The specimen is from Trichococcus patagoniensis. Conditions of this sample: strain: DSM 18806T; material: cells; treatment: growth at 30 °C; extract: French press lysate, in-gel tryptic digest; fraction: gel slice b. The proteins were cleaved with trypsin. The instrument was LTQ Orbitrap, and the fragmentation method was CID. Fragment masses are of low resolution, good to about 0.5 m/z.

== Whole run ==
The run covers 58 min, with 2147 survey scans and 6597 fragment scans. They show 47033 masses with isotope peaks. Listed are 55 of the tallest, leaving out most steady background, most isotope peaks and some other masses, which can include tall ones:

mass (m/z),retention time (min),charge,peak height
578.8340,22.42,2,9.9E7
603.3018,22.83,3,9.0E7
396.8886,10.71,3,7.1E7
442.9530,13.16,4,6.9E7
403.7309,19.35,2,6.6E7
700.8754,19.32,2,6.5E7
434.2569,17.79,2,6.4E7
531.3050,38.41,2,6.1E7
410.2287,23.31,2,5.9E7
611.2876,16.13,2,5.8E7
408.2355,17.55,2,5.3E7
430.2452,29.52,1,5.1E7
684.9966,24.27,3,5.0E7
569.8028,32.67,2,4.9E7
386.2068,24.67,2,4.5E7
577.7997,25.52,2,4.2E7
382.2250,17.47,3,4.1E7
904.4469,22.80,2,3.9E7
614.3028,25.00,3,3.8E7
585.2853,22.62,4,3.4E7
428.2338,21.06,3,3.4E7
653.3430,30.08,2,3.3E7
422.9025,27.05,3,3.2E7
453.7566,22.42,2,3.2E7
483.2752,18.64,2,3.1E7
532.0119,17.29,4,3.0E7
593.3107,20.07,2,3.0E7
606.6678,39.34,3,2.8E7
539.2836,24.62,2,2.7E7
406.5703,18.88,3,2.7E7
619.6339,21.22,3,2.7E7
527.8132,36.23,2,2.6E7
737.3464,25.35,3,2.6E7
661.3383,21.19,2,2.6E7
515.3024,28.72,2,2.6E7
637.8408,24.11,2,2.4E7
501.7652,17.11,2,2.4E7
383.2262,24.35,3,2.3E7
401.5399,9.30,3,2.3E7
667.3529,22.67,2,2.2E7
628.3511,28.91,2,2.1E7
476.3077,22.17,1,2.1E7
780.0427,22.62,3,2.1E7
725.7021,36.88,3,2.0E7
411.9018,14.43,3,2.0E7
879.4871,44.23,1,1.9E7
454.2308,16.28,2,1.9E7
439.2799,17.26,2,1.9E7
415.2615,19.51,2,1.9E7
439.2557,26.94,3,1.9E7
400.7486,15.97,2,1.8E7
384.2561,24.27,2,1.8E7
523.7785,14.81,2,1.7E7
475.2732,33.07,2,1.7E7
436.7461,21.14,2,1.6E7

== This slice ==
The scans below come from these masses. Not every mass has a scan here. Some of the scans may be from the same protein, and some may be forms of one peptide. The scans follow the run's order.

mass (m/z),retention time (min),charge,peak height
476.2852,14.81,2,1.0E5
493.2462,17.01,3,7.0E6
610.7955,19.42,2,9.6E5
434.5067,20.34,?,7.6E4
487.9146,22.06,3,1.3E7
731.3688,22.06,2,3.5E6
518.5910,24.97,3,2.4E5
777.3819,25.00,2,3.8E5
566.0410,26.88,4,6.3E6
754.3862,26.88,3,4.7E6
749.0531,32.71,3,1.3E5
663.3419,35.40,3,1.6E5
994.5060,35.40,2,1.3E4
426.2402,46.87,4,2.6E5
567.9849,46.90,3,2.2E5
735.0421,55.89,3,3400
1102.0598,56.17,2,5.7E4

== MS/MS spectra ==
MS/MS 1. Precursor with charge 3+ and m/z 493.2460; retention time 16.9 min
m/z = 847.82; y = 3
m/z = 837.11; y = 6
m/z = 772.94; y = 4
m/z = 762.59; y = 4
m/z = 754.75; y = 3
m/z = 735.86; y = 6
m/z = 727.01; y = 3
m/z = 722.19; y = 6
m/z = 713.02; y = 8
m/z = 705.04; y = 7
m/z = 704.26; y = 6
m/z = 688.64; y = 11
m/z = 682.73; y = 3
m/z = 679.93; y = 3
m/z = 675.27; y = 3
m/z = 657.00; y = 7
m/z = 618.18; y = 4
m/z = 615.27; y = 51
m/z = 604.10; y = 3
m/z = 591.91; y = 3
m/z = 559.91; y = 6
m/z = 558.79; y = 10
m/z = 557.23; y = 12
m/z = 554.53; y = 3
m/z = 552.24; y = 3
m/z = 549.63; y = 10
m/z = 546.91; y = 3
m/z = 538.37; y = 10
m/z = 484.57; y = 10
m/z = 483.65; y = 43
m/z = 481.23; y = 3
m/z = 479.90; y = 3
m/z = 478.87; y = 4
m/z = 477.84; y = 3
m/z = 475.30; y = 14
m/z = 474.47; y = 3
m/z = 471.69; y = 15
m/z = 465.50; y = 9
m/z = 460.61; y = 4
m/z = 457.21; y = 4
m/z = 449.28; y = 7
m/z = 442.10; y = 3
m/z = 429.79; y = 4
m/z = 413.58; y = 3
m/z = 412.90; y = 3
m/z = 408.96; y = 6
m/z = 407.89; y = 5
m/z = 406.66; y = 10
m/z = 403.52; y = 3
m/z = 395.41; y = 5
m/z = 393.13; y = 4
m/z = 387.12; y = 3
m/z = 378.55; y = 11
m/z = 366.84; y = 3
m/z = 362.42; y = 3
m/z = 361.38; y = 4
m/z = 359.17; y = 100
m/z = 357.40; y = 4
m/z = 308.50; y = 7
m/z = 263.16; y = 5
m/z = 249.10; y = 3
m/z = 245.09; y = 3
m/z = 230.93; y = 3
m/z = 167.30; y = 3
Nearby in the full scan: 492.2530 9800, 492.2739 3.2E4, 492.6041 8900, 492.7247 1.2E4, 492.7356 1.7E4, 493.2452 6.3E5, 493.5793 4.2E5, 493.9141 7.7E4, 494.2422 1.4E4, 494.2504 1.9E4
Fragment ions: 359.17 y6(2+); 558.79 y10(2+); 688.64 y12(2+) +M(ox)I; 249.10 b2 +TM(ox); 471.69 b9-18(2+); 378.55 y7-18(2+) or y7-17(2+); 615.27 y5 or y11(2+)
Assignment: TM(ox)IDLDGTPNKEK (moderate)
From: Enolase (eno, A0A2T5IN80), if the peptide is right

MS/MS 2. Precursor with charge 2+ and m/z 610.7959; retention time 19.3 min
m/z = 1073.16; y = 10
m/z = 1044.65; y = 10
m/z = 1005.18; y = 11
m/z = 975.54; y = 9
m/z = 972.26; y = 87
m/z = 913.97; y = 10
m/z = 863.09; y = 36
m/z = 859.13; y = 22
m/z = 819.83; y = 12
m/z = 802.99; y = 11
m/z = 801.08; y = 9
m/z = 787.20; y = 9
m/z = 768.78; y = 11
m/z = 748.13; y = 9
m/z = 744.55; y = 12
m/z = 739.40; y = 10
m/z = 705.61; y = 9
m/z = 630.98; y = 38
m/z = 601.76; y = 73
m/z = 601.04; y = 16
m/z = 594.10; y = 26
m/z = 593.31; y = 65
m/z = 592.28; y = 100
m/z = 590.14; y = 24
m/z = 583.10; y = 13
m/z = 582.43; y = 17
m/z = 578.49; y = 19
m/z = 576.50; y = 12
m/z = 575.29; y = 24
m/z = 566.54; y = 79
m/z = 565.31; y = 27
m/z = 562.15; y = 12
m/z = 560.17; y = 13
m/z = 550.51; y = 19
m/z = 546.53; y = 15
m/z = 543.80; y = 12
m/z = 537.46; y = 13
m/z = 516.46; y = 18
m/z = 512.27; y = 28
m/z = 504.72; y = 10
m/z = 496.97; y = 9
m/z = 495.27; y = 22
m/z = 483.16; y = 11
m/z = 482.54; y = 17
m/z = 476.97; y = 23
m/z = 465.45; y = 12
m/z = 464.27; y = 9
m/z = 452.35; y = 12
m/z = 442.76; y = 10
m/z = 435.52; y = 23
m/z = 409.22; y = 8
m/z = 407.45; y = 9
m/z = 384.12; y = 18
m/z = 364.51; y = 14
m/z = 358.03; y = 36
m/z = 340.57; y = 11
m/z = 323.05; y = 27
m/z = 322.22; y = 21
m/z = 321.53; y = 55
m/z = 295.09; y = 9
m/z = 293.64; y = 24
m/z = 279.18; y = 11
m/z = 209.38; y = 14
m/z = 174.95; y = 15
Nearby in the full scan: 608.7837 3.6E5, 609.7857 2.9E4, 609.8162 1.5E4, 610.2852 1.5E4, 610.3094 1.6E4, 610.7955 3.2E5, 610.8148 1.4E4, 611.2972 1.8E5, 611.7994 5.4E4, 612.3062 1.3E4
Fragment ions: 358.03 y3 +PNK; 630.98 y6 +DGT; 859.13 y8 +DL; 972.26 y9 +I; 560.17 y10(2+) +M(ox); 476.97 b4; 590.14 b5 +L; 863.09 b8 +DGT; 601.76 prec-18(2+)
Assignment: TM(ox)IDLDGTPNK (very strong)
From: Enolase (eno, A0A2T5IN80)

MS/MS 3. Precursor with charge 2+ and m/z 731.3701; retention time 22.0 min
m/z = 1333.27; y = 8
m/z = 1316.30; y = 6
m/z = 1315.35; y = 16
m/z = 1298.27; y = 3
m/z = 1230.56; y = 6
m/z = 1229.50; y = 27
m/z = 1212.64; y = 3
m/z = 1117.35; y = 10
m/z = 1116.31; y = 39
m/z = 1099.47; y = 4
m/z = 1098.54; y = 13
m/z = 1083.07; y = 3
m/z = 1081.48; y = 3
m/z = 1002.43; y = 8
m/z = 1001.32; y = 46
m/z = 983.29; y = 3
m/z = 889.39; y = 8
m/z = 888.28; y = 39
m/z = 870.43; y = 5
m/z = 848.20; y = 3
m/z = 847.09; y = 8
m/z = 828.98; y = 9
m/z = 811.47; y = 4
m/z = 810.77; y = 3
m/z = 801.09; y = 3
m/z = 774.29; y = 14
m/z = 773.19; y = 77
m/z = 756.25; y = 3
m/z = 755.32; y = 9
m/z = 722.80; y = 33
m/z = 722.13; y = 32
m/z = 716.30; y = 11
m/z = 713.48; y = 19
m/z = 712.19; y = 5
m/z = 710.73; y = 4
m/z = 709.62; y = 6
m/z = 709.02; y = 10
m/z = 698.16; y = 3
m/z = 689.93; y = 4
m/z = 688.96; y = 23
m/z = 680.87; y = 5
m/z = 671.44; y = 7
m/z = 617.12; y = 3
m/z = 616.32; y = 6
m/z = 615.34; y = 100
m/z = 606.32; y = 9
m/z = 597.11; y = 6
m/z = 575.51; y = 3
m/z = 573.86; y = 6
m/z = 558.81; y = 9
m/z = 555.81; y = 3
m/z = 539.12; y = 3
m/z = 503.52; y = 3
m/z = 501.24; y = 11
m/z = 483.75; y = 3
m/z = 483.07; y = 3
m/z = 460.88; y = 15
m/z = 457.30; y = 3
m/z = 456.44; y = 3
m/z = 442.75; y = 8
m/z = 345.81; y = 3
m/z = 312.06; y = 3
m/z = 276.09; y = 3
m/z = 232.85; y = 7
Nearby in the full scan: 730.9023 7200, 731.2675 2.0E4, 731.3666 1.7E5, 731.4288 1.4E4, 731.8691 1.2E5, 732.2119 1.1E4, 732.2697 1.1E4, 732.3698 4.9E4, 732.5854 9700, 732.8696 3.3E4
Fragment ions: 276.09 y2 +EK; 716.30 y6; 773.19 y7 +G; 888.28 y8 +D; 1001.32 y9 +L; 501.24 y9(2+); 1116.31 y10 +D; 558.81 y10(2+); 1229.50 y11 +I; 680.87 y12(2+) +M; 232.85 b2 +TM; 345.81 b3 +I; 460.88 b4 +D; 688.96 b6 +LD; 847.09 b8 +GT; 1315.35 b12; 597.11 y5-18; 698.16 y6-18; 755.32 y7-18; 983.29 y9-18; 606.32 y11-18(2+); 828.98 b8-18; 1298.27 b12-17; 615.34 y5 or y11(2+); 722.13 prec-18(2+); 689.93 b6 M+1; 774.29 y7 M+1; 848.20 b8 M+1; 889.39 y8 M+1; 1002.43 y9 M+1; 1117.35 y10 M+1; 1230.56 y11 M+1; 1316.30 b12 M+1
Assignment: TMIDLDGTPNKEK (very strong)
From: Enolase (eno, A0A2T5IN80)

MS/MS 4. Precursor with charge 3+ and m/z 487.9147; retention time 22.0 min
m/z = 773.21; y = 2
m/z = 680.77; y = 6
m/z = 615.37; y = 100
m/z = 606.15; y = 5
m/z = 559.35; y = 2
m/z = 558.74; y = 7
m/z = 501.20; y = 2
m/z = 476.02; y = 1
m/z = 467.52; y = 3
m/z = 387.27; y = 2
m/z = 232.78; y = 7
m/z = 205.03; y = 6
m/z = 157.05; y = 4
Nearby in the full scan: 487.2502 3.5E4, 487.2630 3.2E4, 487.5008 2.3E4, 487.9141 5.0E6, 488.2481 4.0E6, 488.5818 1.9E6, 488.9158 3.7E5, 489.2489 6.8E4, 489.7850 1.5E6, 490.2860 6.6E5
Same neutral mass as scan 3, in a different charge state and at about the same time. Shared peaks include that scan's b2, y7, y10(2+) and y12(2+).
Fragment ions: 773.21 y7; 387.27 y7(2+); 558.74 y10(2+) +DLD; 680.77 y12(2+) +MI; 232.78 b2 +TM; 606.15 y11-18(2+); 205.03 a2; 615.37 y11(2+) or y5
Assignment: TMIDLDGTPNKEK (very strong)
From: Enolase (eno, A0A2T5IN80)

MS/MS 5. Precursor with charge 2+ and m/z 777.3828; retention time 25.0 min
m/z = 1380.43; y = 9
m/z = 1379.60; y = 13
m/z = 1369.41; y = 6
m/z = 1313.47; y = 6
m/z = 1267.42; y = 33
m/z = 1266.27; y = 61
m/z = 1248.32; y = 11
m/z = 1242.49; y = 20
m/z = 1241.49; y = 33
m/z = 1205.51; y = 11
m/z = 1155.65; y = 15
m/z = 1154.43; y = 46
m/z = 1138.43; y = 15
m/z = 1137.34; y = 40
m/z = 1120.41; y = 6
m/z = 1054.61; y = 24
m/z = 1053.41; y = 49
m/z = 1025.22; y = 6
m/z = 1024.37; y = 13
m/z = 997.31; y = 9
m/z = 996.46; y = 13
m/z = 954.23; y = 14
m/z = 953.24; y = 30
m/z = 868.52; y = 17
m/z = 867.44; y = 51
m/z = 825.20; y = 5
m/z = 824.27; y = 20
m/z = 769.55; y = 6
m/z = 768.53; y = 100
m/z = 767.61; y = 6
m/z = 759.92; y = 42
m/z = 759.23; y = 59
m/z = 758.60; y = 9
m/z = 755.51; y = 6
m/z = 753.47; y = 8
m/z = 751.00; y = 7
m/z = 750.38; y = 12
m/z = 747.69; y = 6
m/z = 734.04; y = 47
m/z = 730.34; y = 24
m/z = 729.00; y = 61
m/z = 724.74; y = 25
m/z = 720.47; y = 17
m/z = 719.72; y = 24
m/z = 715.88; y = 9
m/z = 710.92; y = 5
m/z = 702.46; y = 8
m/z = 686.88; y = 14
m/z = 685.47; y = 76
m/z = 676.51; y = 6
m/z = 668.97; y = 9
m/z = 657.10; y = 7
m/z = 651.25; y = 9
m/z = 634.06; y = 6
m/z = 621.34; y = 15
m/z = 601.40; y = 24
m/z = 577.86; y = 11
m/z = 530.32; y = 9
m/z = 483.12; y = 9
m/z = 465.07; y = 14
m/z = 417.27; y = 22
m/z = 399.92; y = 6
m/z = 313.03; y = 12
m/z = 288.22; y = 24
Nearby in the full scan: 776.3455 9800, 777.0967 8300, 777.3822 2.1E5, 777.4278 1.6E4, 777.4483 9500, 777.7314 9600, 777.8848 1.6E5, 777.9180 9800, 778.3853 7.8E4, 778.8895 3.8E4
Fragment ions: 288.22 y2 +LR; 417.27 y3 +E; 530.32 y4 +I; 601.40 y5 +A; 730.34 y6 +E; 867.44 y7 +H; 996.46 y8 +E; 1053.41 y9 +G; 1154.43 y10 +T; 577.86 y10(2+); 1241.49 y11 +S; 621.34 y11(2+); 657.10 y12(2+) +A; 1369.41 y13 +G; 685.47 y13(2+); 729.00 y14(2+) +S; 313.03 b4; 824.27 b9; 953.24 b10 +E; 1024.37 b11 +A; 1137.34 b12 +I; 1266.27 b13 +E; 1379.60 b14 +L; 483.12 b6-18; 1120.41 b12-17; 1248.32 b13-18; 768.53 prec-18(2+); 825.20 b9 M+1; 868.52 y7 M+1; 954.23 b10 M+1; 997.31 y8 M+1; 1025.22 b11 M+1; 1138.43 b12 M+1; 1242.49 y11 M+1; 1267.42 b13 M+1; 1380.43 b14 M+1
Assignment: PSGASTGEHEAIELR (very strong)
From: Enolase (eno, A0A2T5IN80)

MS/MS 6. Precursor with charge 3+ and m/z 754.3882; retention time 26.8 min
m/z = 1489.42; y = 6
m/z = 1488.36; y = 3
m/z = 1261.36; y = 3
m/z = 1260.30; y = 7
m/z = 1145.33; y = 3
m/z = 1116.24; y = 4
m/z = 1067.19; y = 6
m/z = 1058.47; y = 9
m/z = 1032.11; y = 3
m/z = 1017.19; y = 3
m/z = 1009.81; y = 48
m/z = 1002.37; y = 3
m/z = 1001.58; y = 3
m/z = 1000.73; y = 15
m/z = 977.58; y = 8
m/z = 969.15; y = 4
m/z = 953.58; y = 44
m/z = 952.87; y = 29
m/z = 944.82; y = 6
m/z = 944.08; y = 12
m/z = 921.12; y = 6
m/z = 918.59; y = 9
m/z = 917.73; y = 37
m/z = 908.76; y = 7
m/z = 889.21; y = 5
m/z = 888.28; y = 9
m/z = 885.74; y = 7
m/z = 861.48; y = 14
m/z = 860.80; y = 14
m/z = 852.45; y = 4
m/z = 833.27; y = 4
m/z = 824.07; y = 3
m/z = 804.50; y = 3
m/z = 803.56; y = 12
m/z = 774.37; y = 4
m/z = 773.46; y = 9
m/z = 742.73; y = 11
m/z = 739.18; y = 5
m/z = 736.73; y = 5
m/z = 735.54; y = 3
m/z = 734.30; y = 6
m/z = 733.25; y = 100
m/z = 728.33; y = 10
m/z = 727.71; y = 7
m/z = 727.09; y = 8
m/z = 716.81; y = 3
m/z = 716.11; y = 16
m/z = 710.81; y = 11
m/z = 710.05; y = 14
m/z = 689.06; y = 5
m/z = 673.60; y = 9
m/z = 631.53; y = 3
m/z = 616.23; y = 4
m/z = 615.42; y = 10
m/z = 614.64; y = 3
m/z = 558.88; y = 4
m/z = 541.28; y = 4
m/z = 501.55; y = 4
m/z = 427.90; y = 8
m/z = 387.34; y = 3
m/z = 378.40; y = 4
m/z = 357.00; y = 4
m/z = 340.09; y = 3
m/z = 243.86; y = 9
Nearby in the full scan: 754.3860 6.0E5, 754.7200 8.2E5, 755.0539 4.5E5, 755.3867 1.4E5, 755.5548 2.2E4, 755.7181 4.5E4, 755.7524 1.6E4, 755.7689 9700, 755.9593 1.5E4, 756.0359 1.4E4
Against scan 3, this peptide measures about 799.42 Da heavier. Shared peaks include that scan's y8, y10 and y10(2+). Moved by the same mass: that scan's b3 to 1145.33 (b10 here), b4 to 1260.30 (b11 here).
Fragment ions: 888.28 y8; 1116.24 y10 +DL; 558.88 y10(2+); 739.18 y13(2+) +TM(ox)I; 803.56 y14(2+) +K; 860.80 y15(2+) +D; 917.73 y16(2+) +I; 952.87 y17(2+) +A; 1009.81 y18(2+) +L; 673.60 y18(3+); 243.86 b2 +DQ; 357.00 b3 +L; 427.90 b4 +A; 541.28 b5 +I; 1145.33 b10; 1260.30 b11 +D; 1058.47 b19(2+); 944.08 y17-18(2+); 710.05 y19-18(3+); 615.42 y11(2+) or y5; 716.11 y6 or y19(3+); 773.46 b14(2+) or y7; 1000.73 y18-18(2+) or y18-17(2+); 889.21 y8 M+1; 1261.36 b11 M+1
Assignment: DQLAIDKTM(ox)IDLDGTPNKEK (very strong)
From: Enolase (eno, A0A2T5IN80)

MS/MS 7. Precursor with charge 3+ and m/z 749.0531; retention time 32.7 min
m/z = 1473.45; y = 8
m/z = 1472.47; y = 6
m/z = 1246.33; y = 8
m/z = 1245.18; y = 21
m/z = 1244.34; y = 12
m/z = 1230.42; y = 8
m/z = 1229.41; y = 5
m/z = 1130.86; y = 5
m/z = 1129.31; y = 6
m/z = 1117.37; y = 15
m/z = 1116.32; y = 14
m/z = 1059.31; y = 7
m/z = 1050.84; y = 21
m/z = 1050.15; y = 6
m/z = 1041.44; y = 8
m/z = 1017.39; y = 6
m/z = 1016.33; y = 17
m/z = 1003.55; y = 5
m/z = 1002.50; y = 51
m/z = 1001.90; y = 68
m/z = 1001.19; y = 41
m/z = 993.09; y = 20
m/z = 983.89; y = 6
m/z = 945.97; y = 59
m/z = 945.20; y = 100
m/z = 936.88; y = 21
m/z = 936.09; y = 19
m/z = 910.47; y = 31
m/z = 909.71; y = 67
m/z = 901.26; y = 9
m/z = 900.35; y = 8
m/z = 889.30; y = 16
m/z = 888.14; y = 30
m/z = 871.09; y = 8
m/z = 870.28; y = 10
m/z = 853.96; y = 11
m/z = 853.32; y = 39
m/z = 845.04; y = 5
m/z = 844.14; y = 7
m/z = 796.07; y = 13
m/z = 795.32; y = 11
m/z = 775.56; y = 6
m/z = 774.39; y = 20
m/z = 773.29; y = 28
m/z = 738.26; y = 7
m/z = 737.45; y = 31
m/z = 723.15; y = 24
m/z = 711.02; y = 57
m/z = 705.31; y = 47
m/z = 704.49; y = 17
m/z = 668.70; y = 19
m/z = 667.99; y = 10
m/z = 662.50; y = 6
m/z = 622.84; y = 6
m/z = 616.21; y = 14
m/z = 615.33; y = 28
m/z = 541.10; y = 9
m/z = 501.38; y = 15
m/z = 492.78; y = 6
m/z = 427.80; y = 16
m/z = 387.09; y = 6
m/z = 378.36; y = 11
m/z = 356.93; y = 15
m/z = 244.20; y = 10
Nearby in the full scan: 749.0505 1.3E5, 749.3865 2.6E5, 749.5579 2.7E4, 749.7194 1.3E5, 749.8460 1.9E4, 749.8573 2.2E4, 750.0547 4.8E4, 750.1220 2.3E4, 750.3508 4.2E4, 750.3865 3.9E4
Relative to scan 6, this peptide measures about 16.01 Da lighter. The peaks in common include that scan's b2, b3, b5, y8 and y10. Moved by the same mass, divided by the ion's charge: that scan's b10 to 1129.31, b11 to 1244.34, b19(2+) to 1050.15, y14(2+) to 795.32, y16(2+) to 909.71.
Fragment ions: 773.29 y7; 888.14 y8 +D; 501.38 y9(2+) +L; 1116.32 y10 +D; 1229.41 y11 +I; 795.32 y14(2+) +KTM; 853.32 y15(2+) +D; 909.71 y16(2+) +I; 945.20 y17(2+) +A; 1001.90 y18(2+) +L; 667.99 y18(3+); 711.02 y19(3+) +Q; 244.20 b2 +DQ; 356.93 b3 +L; 541.10 b5 +AI; 1016.33 b9; 1129.31 b10 +I; 1244.34 b11 +D; 622.84 b11(2+); 1472.47 b13 +LD; 1050.15 b19(2+); 870.28 y8-18; 900.35 y16-18(2+); 936.09 y17-18(2+); 615.33 y5 or y11(2+); 889.30 y8 M+1; 1017.39 b9 M+1
Assignment: DQLAIDKTMIDLDGTPNKEK (very strong)
From: Enolase (eno, A0A2T5IN80)

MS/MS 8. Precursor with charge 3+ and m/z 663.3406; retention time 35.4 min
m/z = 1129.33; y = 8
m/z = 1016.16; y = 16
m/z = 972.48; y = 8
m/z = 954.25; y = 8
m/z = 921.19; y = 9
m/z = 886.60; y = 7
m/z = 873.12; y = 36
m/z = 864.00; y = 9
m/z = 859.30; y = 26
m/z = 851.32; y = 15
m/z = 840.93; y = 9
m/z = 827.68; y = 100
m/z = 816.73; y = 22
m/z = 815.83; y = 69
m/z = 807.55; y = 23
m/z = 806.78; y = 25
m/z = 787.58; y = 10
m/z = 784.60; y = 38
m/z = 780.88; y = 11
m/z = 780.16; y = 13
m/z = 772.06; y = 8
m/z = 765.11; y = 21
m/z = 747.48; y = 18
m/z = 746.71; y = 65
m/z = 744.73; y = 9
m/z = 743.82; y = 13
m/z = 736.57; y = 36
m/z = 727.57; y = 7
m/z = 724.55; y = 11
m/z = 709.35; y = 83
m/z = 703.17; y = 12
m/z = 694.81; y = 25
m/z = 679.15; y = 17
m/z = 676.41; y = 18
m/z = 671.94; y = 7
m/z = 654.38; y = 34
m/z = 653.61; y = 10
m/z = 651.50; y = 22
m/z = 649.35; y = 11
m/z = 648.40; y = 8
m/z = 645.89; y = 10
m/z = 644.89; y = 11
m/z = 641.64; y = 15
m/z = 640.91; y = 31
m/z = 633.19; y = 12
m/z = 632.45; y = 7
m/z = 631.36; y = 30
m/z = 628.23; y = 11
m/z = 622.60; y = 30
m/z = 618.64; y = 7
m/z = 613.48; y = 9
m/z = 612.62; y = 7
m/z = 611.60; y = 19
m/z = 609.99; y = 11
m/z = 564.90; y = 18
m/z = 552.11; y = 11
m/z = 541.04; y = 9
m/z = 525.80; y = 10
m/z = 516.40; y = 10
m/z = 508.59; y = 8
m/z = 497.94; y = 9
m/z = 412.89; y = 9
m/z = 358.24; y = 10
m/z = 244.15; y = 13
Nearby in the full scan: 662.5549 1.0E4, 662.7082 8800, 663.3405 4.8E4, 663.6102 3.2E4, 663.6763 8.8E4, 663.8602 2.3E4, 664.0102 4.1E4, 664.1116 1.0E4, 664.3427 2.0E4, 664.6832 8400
Relative to scan 7, the neutral mass is about 257.14 Da lighter. The peaks in common include that scan's b10. Moved by the same mass, divided by the ion's charge: scan 7's y7 to 516.40 (y5 here), y8 to 631.36 (y6 here), y10 to 859.30 (y8 here), y11 to 972.48 (y9 here), y15(2+) to 724.55 (y13(2+) here).
Fragment ions: 358.24 y3 +PNK; 516.40 y5 +GT; 631.36 y6 +D; 859.30 y8 +DL; 972.48 y9 +I; 552.11 y10(2+) +M; 724.55 y13(2+) +DKT; 780.88 y14(2+) +I; 873.12 y16(2+) +LA; 784.60 b7; 508.59 b9(2+) +TM; 1129.33 b10 +I; 736.57 b13(2+) +DLD; 815.83 b15(2+) +GT; 772.06 y14-18(2+); 244.15 b2 or y2-17; 632.45 y6 M+1
Assignment: DQLAIDKTMIDLDGTPNK (very strong)
From: Enolase (eno, A0A2T5IN80)

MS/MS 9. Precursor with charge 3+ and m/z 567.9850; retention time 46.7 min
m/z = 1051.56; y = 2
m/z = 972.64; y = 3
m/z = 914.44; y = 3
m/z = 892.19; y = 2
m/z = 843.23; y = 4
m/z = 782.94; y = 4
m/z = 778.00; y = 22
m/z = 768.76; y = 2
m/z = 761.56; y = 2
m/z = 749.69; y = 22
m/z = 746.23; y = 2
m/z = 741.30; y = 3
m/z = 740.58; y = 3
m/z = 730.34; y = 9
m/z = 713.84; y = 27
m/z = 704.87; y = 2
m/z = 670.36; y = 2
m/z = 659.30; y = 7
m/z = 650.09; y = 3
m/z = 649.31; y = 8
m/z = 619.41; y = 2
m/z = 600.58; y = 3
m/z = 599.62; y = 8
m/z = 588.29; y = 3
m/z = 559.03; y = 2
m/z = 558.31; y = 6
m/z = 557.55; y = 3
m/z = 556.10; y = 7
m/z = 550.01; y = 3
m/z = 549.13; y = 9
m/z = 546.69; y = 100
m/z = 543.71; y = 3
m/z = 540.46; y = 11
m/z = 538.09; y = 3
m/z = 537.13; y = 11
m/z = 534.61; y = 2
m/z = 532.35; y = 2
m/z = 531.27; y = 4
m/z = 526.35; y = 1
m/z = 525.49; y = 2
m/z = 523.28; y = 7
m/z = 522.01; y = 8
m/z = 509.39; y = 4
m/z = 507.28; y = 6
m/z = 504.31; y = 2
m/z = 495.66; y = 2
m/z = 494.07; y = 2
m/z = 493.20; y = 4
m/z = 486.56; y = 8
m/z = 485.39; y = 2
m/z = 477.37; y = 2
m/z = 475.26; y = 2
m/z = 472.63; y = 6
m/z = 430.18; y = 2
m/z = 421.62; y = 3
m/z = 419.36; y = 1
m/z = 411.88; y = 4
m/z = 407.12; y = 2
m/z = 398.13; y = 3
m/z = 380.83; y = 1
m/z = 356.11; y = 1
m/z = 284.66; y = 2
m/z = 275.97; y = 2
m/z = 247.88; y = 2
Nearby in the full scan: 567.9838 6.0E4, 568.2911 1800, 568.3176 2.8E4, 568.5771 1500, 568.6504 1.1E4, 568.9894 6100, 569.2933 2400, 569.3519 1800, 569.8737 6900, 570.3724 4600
Fragment ions: 475.26 y4; 588.29 y5 +I; 659.30 y6 +A; 730.34 y7 +A; 914.44 y9 +AL; 1051.56 y10 +H; 649.31 y12(2+) +VF; 713.84 y13(2+) +E; 749.69 y14(2+) +A; 778.00 y15(2+) +G; 430.18 b8(2+); 522.01 b10(2+) +LA; 549.13 b11-18(2+) or b11-17(2+)
Assignment: M(ox)GAEVFHALAAILKSK (very strong)
From: Enolase (eno, A0A2T5IN80)

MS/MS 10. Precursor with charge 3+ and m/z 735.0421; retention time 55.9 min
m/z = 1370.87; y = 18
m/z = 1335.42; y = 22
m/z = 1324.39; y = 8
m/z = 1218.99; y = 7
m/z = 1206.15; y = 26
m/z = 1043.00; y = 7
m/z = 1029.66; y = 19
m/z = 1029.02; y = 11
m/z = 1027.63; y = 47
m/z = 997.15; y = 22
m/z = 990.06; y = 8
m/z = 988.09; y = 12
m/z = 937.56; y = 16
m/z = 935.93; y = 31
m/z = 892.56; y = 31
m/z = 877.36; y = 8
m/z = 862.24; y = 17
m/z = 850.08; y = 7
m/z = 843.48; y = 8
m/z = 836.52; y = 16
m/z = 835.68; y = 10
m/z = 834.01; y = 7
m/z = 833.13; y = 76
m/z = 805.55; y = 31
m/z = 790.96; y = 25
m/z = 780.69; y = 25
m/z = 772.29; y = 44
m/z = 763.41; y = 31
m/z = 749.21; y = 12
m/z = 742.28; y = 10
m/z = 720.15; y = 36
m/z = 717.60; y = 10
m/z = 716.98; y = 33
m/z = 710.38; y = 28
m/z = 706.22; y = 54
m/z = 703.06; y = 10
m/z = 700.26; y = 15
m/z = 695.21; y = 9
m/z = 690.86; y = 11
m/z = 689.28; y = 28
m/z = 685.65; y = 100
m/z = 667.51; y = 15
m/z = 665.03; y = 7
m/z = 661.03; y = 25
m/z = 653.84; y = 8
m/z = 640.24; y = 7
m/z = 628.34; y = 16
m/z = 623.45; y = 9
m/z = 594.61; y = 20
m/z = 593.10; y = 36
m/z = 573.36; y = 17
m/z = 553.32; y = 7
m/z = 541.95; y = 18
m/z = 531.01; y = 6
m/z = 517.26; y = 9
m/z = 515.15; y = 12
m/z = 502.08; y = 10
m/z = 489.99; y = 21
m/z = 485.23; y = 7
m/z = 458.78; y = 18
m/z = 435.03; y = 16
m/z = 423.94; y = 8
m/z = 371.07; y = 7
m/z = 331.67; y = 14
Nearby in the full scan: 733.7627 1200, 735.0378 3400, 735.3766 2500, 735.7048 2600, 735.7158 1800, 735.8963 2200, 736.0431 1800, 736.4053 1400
Fragment ions: 593.10 y6; 706.22 y7 +L; 435.03 y8(2+) +Y; 997.15 y9 +Q; 685.65 y12(2+) +PLY; 742.28 y13(2+) +I; 720.15 b7; 833.13 b8 +I; 667.51 b12(2+); 749.21 b13(2+) +Y; 805.55 b14(2+) +L; 1029.02 b19(2+); 594.61 b11-18(2+); 834.01 b8 M+1
Assignment: AAADYLDIPLYQYLGGFNAK (strong)
From: Enolase (eno, A0A2T5IN80)

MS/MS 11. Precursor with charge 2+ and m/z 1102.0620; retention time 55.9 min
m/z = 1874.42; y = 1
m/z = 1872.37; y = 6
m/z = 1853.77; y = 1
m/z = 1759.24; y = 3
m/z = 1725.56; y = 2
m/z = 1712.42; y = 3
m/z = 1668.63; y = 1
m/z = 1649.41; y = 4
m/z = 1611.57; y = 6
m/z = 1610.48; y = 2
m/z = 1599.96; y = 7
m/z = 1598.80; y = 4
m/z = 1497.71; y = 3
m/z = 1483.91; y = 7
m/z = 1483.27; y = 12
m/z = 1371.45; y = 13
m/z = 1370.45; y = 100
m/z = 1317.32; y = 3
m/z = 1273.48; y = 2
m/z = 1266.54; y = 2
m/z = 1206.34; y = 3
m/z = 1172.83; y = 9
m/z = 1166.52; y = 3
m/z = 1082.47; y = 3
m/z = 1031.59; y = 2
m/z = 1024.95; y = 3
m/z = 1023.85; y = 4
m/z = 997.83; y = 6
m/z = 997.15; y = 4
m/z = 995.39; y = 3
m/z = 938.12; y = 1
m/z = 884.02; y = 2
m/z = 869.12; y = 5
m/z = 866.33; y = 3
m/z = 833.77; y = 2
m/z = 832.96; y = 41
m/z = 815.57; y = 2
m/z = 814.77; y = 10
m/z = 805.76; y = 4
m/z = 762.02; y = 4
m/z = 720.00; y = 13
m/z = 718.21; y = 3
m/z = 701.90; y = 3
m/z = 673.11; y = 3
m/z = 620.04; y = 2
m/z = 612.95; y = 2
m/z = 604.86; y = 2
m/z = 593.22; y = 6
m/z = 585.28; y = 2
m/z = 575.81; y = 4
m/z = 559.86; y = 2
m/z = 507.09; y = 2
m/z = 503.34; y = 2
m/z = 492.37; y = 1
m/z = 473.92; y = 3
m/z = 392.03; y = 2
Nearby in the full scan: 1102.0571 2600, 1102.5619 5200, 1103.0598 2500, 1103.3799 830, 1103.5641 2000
The same neutral mass as scan 10, in a different charge state and at about the same time. The peaks in common include that scan's b7, b8, y6 and y9.
Fragment ions: 593.22 y6; 869.12 y8 +YL; 997.15 y9 +Q; 1273.48 y11 +LY; 1370.45 y12 +P; 995.39 y17(2+); 604.86 b6; 720.00 b7 +D; 832.96 b8 +I; 1206.34 b11 +PLY; 1497.71 b13 +QY; 1610.48 b14 +L; 473.92 b5-18; 701.90 b7-18; 1317.32 b12-17; 1649.41 b15-18; 1853.77 b17-18; 833.77 b8 M+1; 1371.45 y12 M+1
Assignment: AAADYLDIPLYQYLGGFNAK (very strong)
From: Enolase (eno, A0A2T5IN80)

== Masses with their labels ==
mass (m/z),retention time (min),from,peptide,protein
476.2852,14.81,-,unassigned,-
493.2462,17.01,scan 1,TM(ox)IDLDGTPNKEK (uncertain),"eno, if the peptide is right"
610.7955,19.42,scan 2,TM(ox)IDLDGTPNK,eno
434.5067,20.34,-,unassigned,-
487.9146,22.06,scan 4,TMIDLDGTPNKEK,eno
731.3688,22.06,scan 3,TMIDLDGTPNKEK,eno
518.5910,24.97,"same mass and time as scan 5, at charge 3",PSGASTGEHEAIELR,eno
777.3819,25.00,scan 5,PSGASTGEHEAIELR,eno
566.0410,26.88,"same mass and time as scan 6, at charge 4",DQLAIDKTM(ox)IDLDGTPNKEK,eno
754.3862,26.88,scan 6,DQLAIDKTM(ox)IDLDGTPNKEK,eno
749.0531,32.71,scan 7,DQLAIDKTMIDLDGTPNKEK,eno
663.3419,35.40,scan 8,DQLAIDKTMIDLDGTPNK,eno
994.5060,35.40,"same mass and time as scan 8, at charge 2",DQLAIDKTMIDLDGTPNK,eno
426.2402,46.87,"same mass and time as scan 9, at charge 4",M(ox)GAEVFHALAAILKSK,eno
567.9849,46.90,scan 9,M(ox)GAEVFHALAAILKSK,eno
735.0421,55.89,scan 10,AAADYLDIPLYQYLGGFNAK,eno
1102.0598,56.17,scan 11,AAADYLDIPLYQYLGGFNAK,eno

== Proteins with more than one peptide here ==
- Scans 2, 3, 4, 5, 6, 7, 8, 9, 10 and 11: 7 peptides of Enolase (eno, A0A2T5IN80). These scans cover residues 38-52, 86-105, 121-140 and 181-196 of its 432 residues. Scan 1 may belong here too.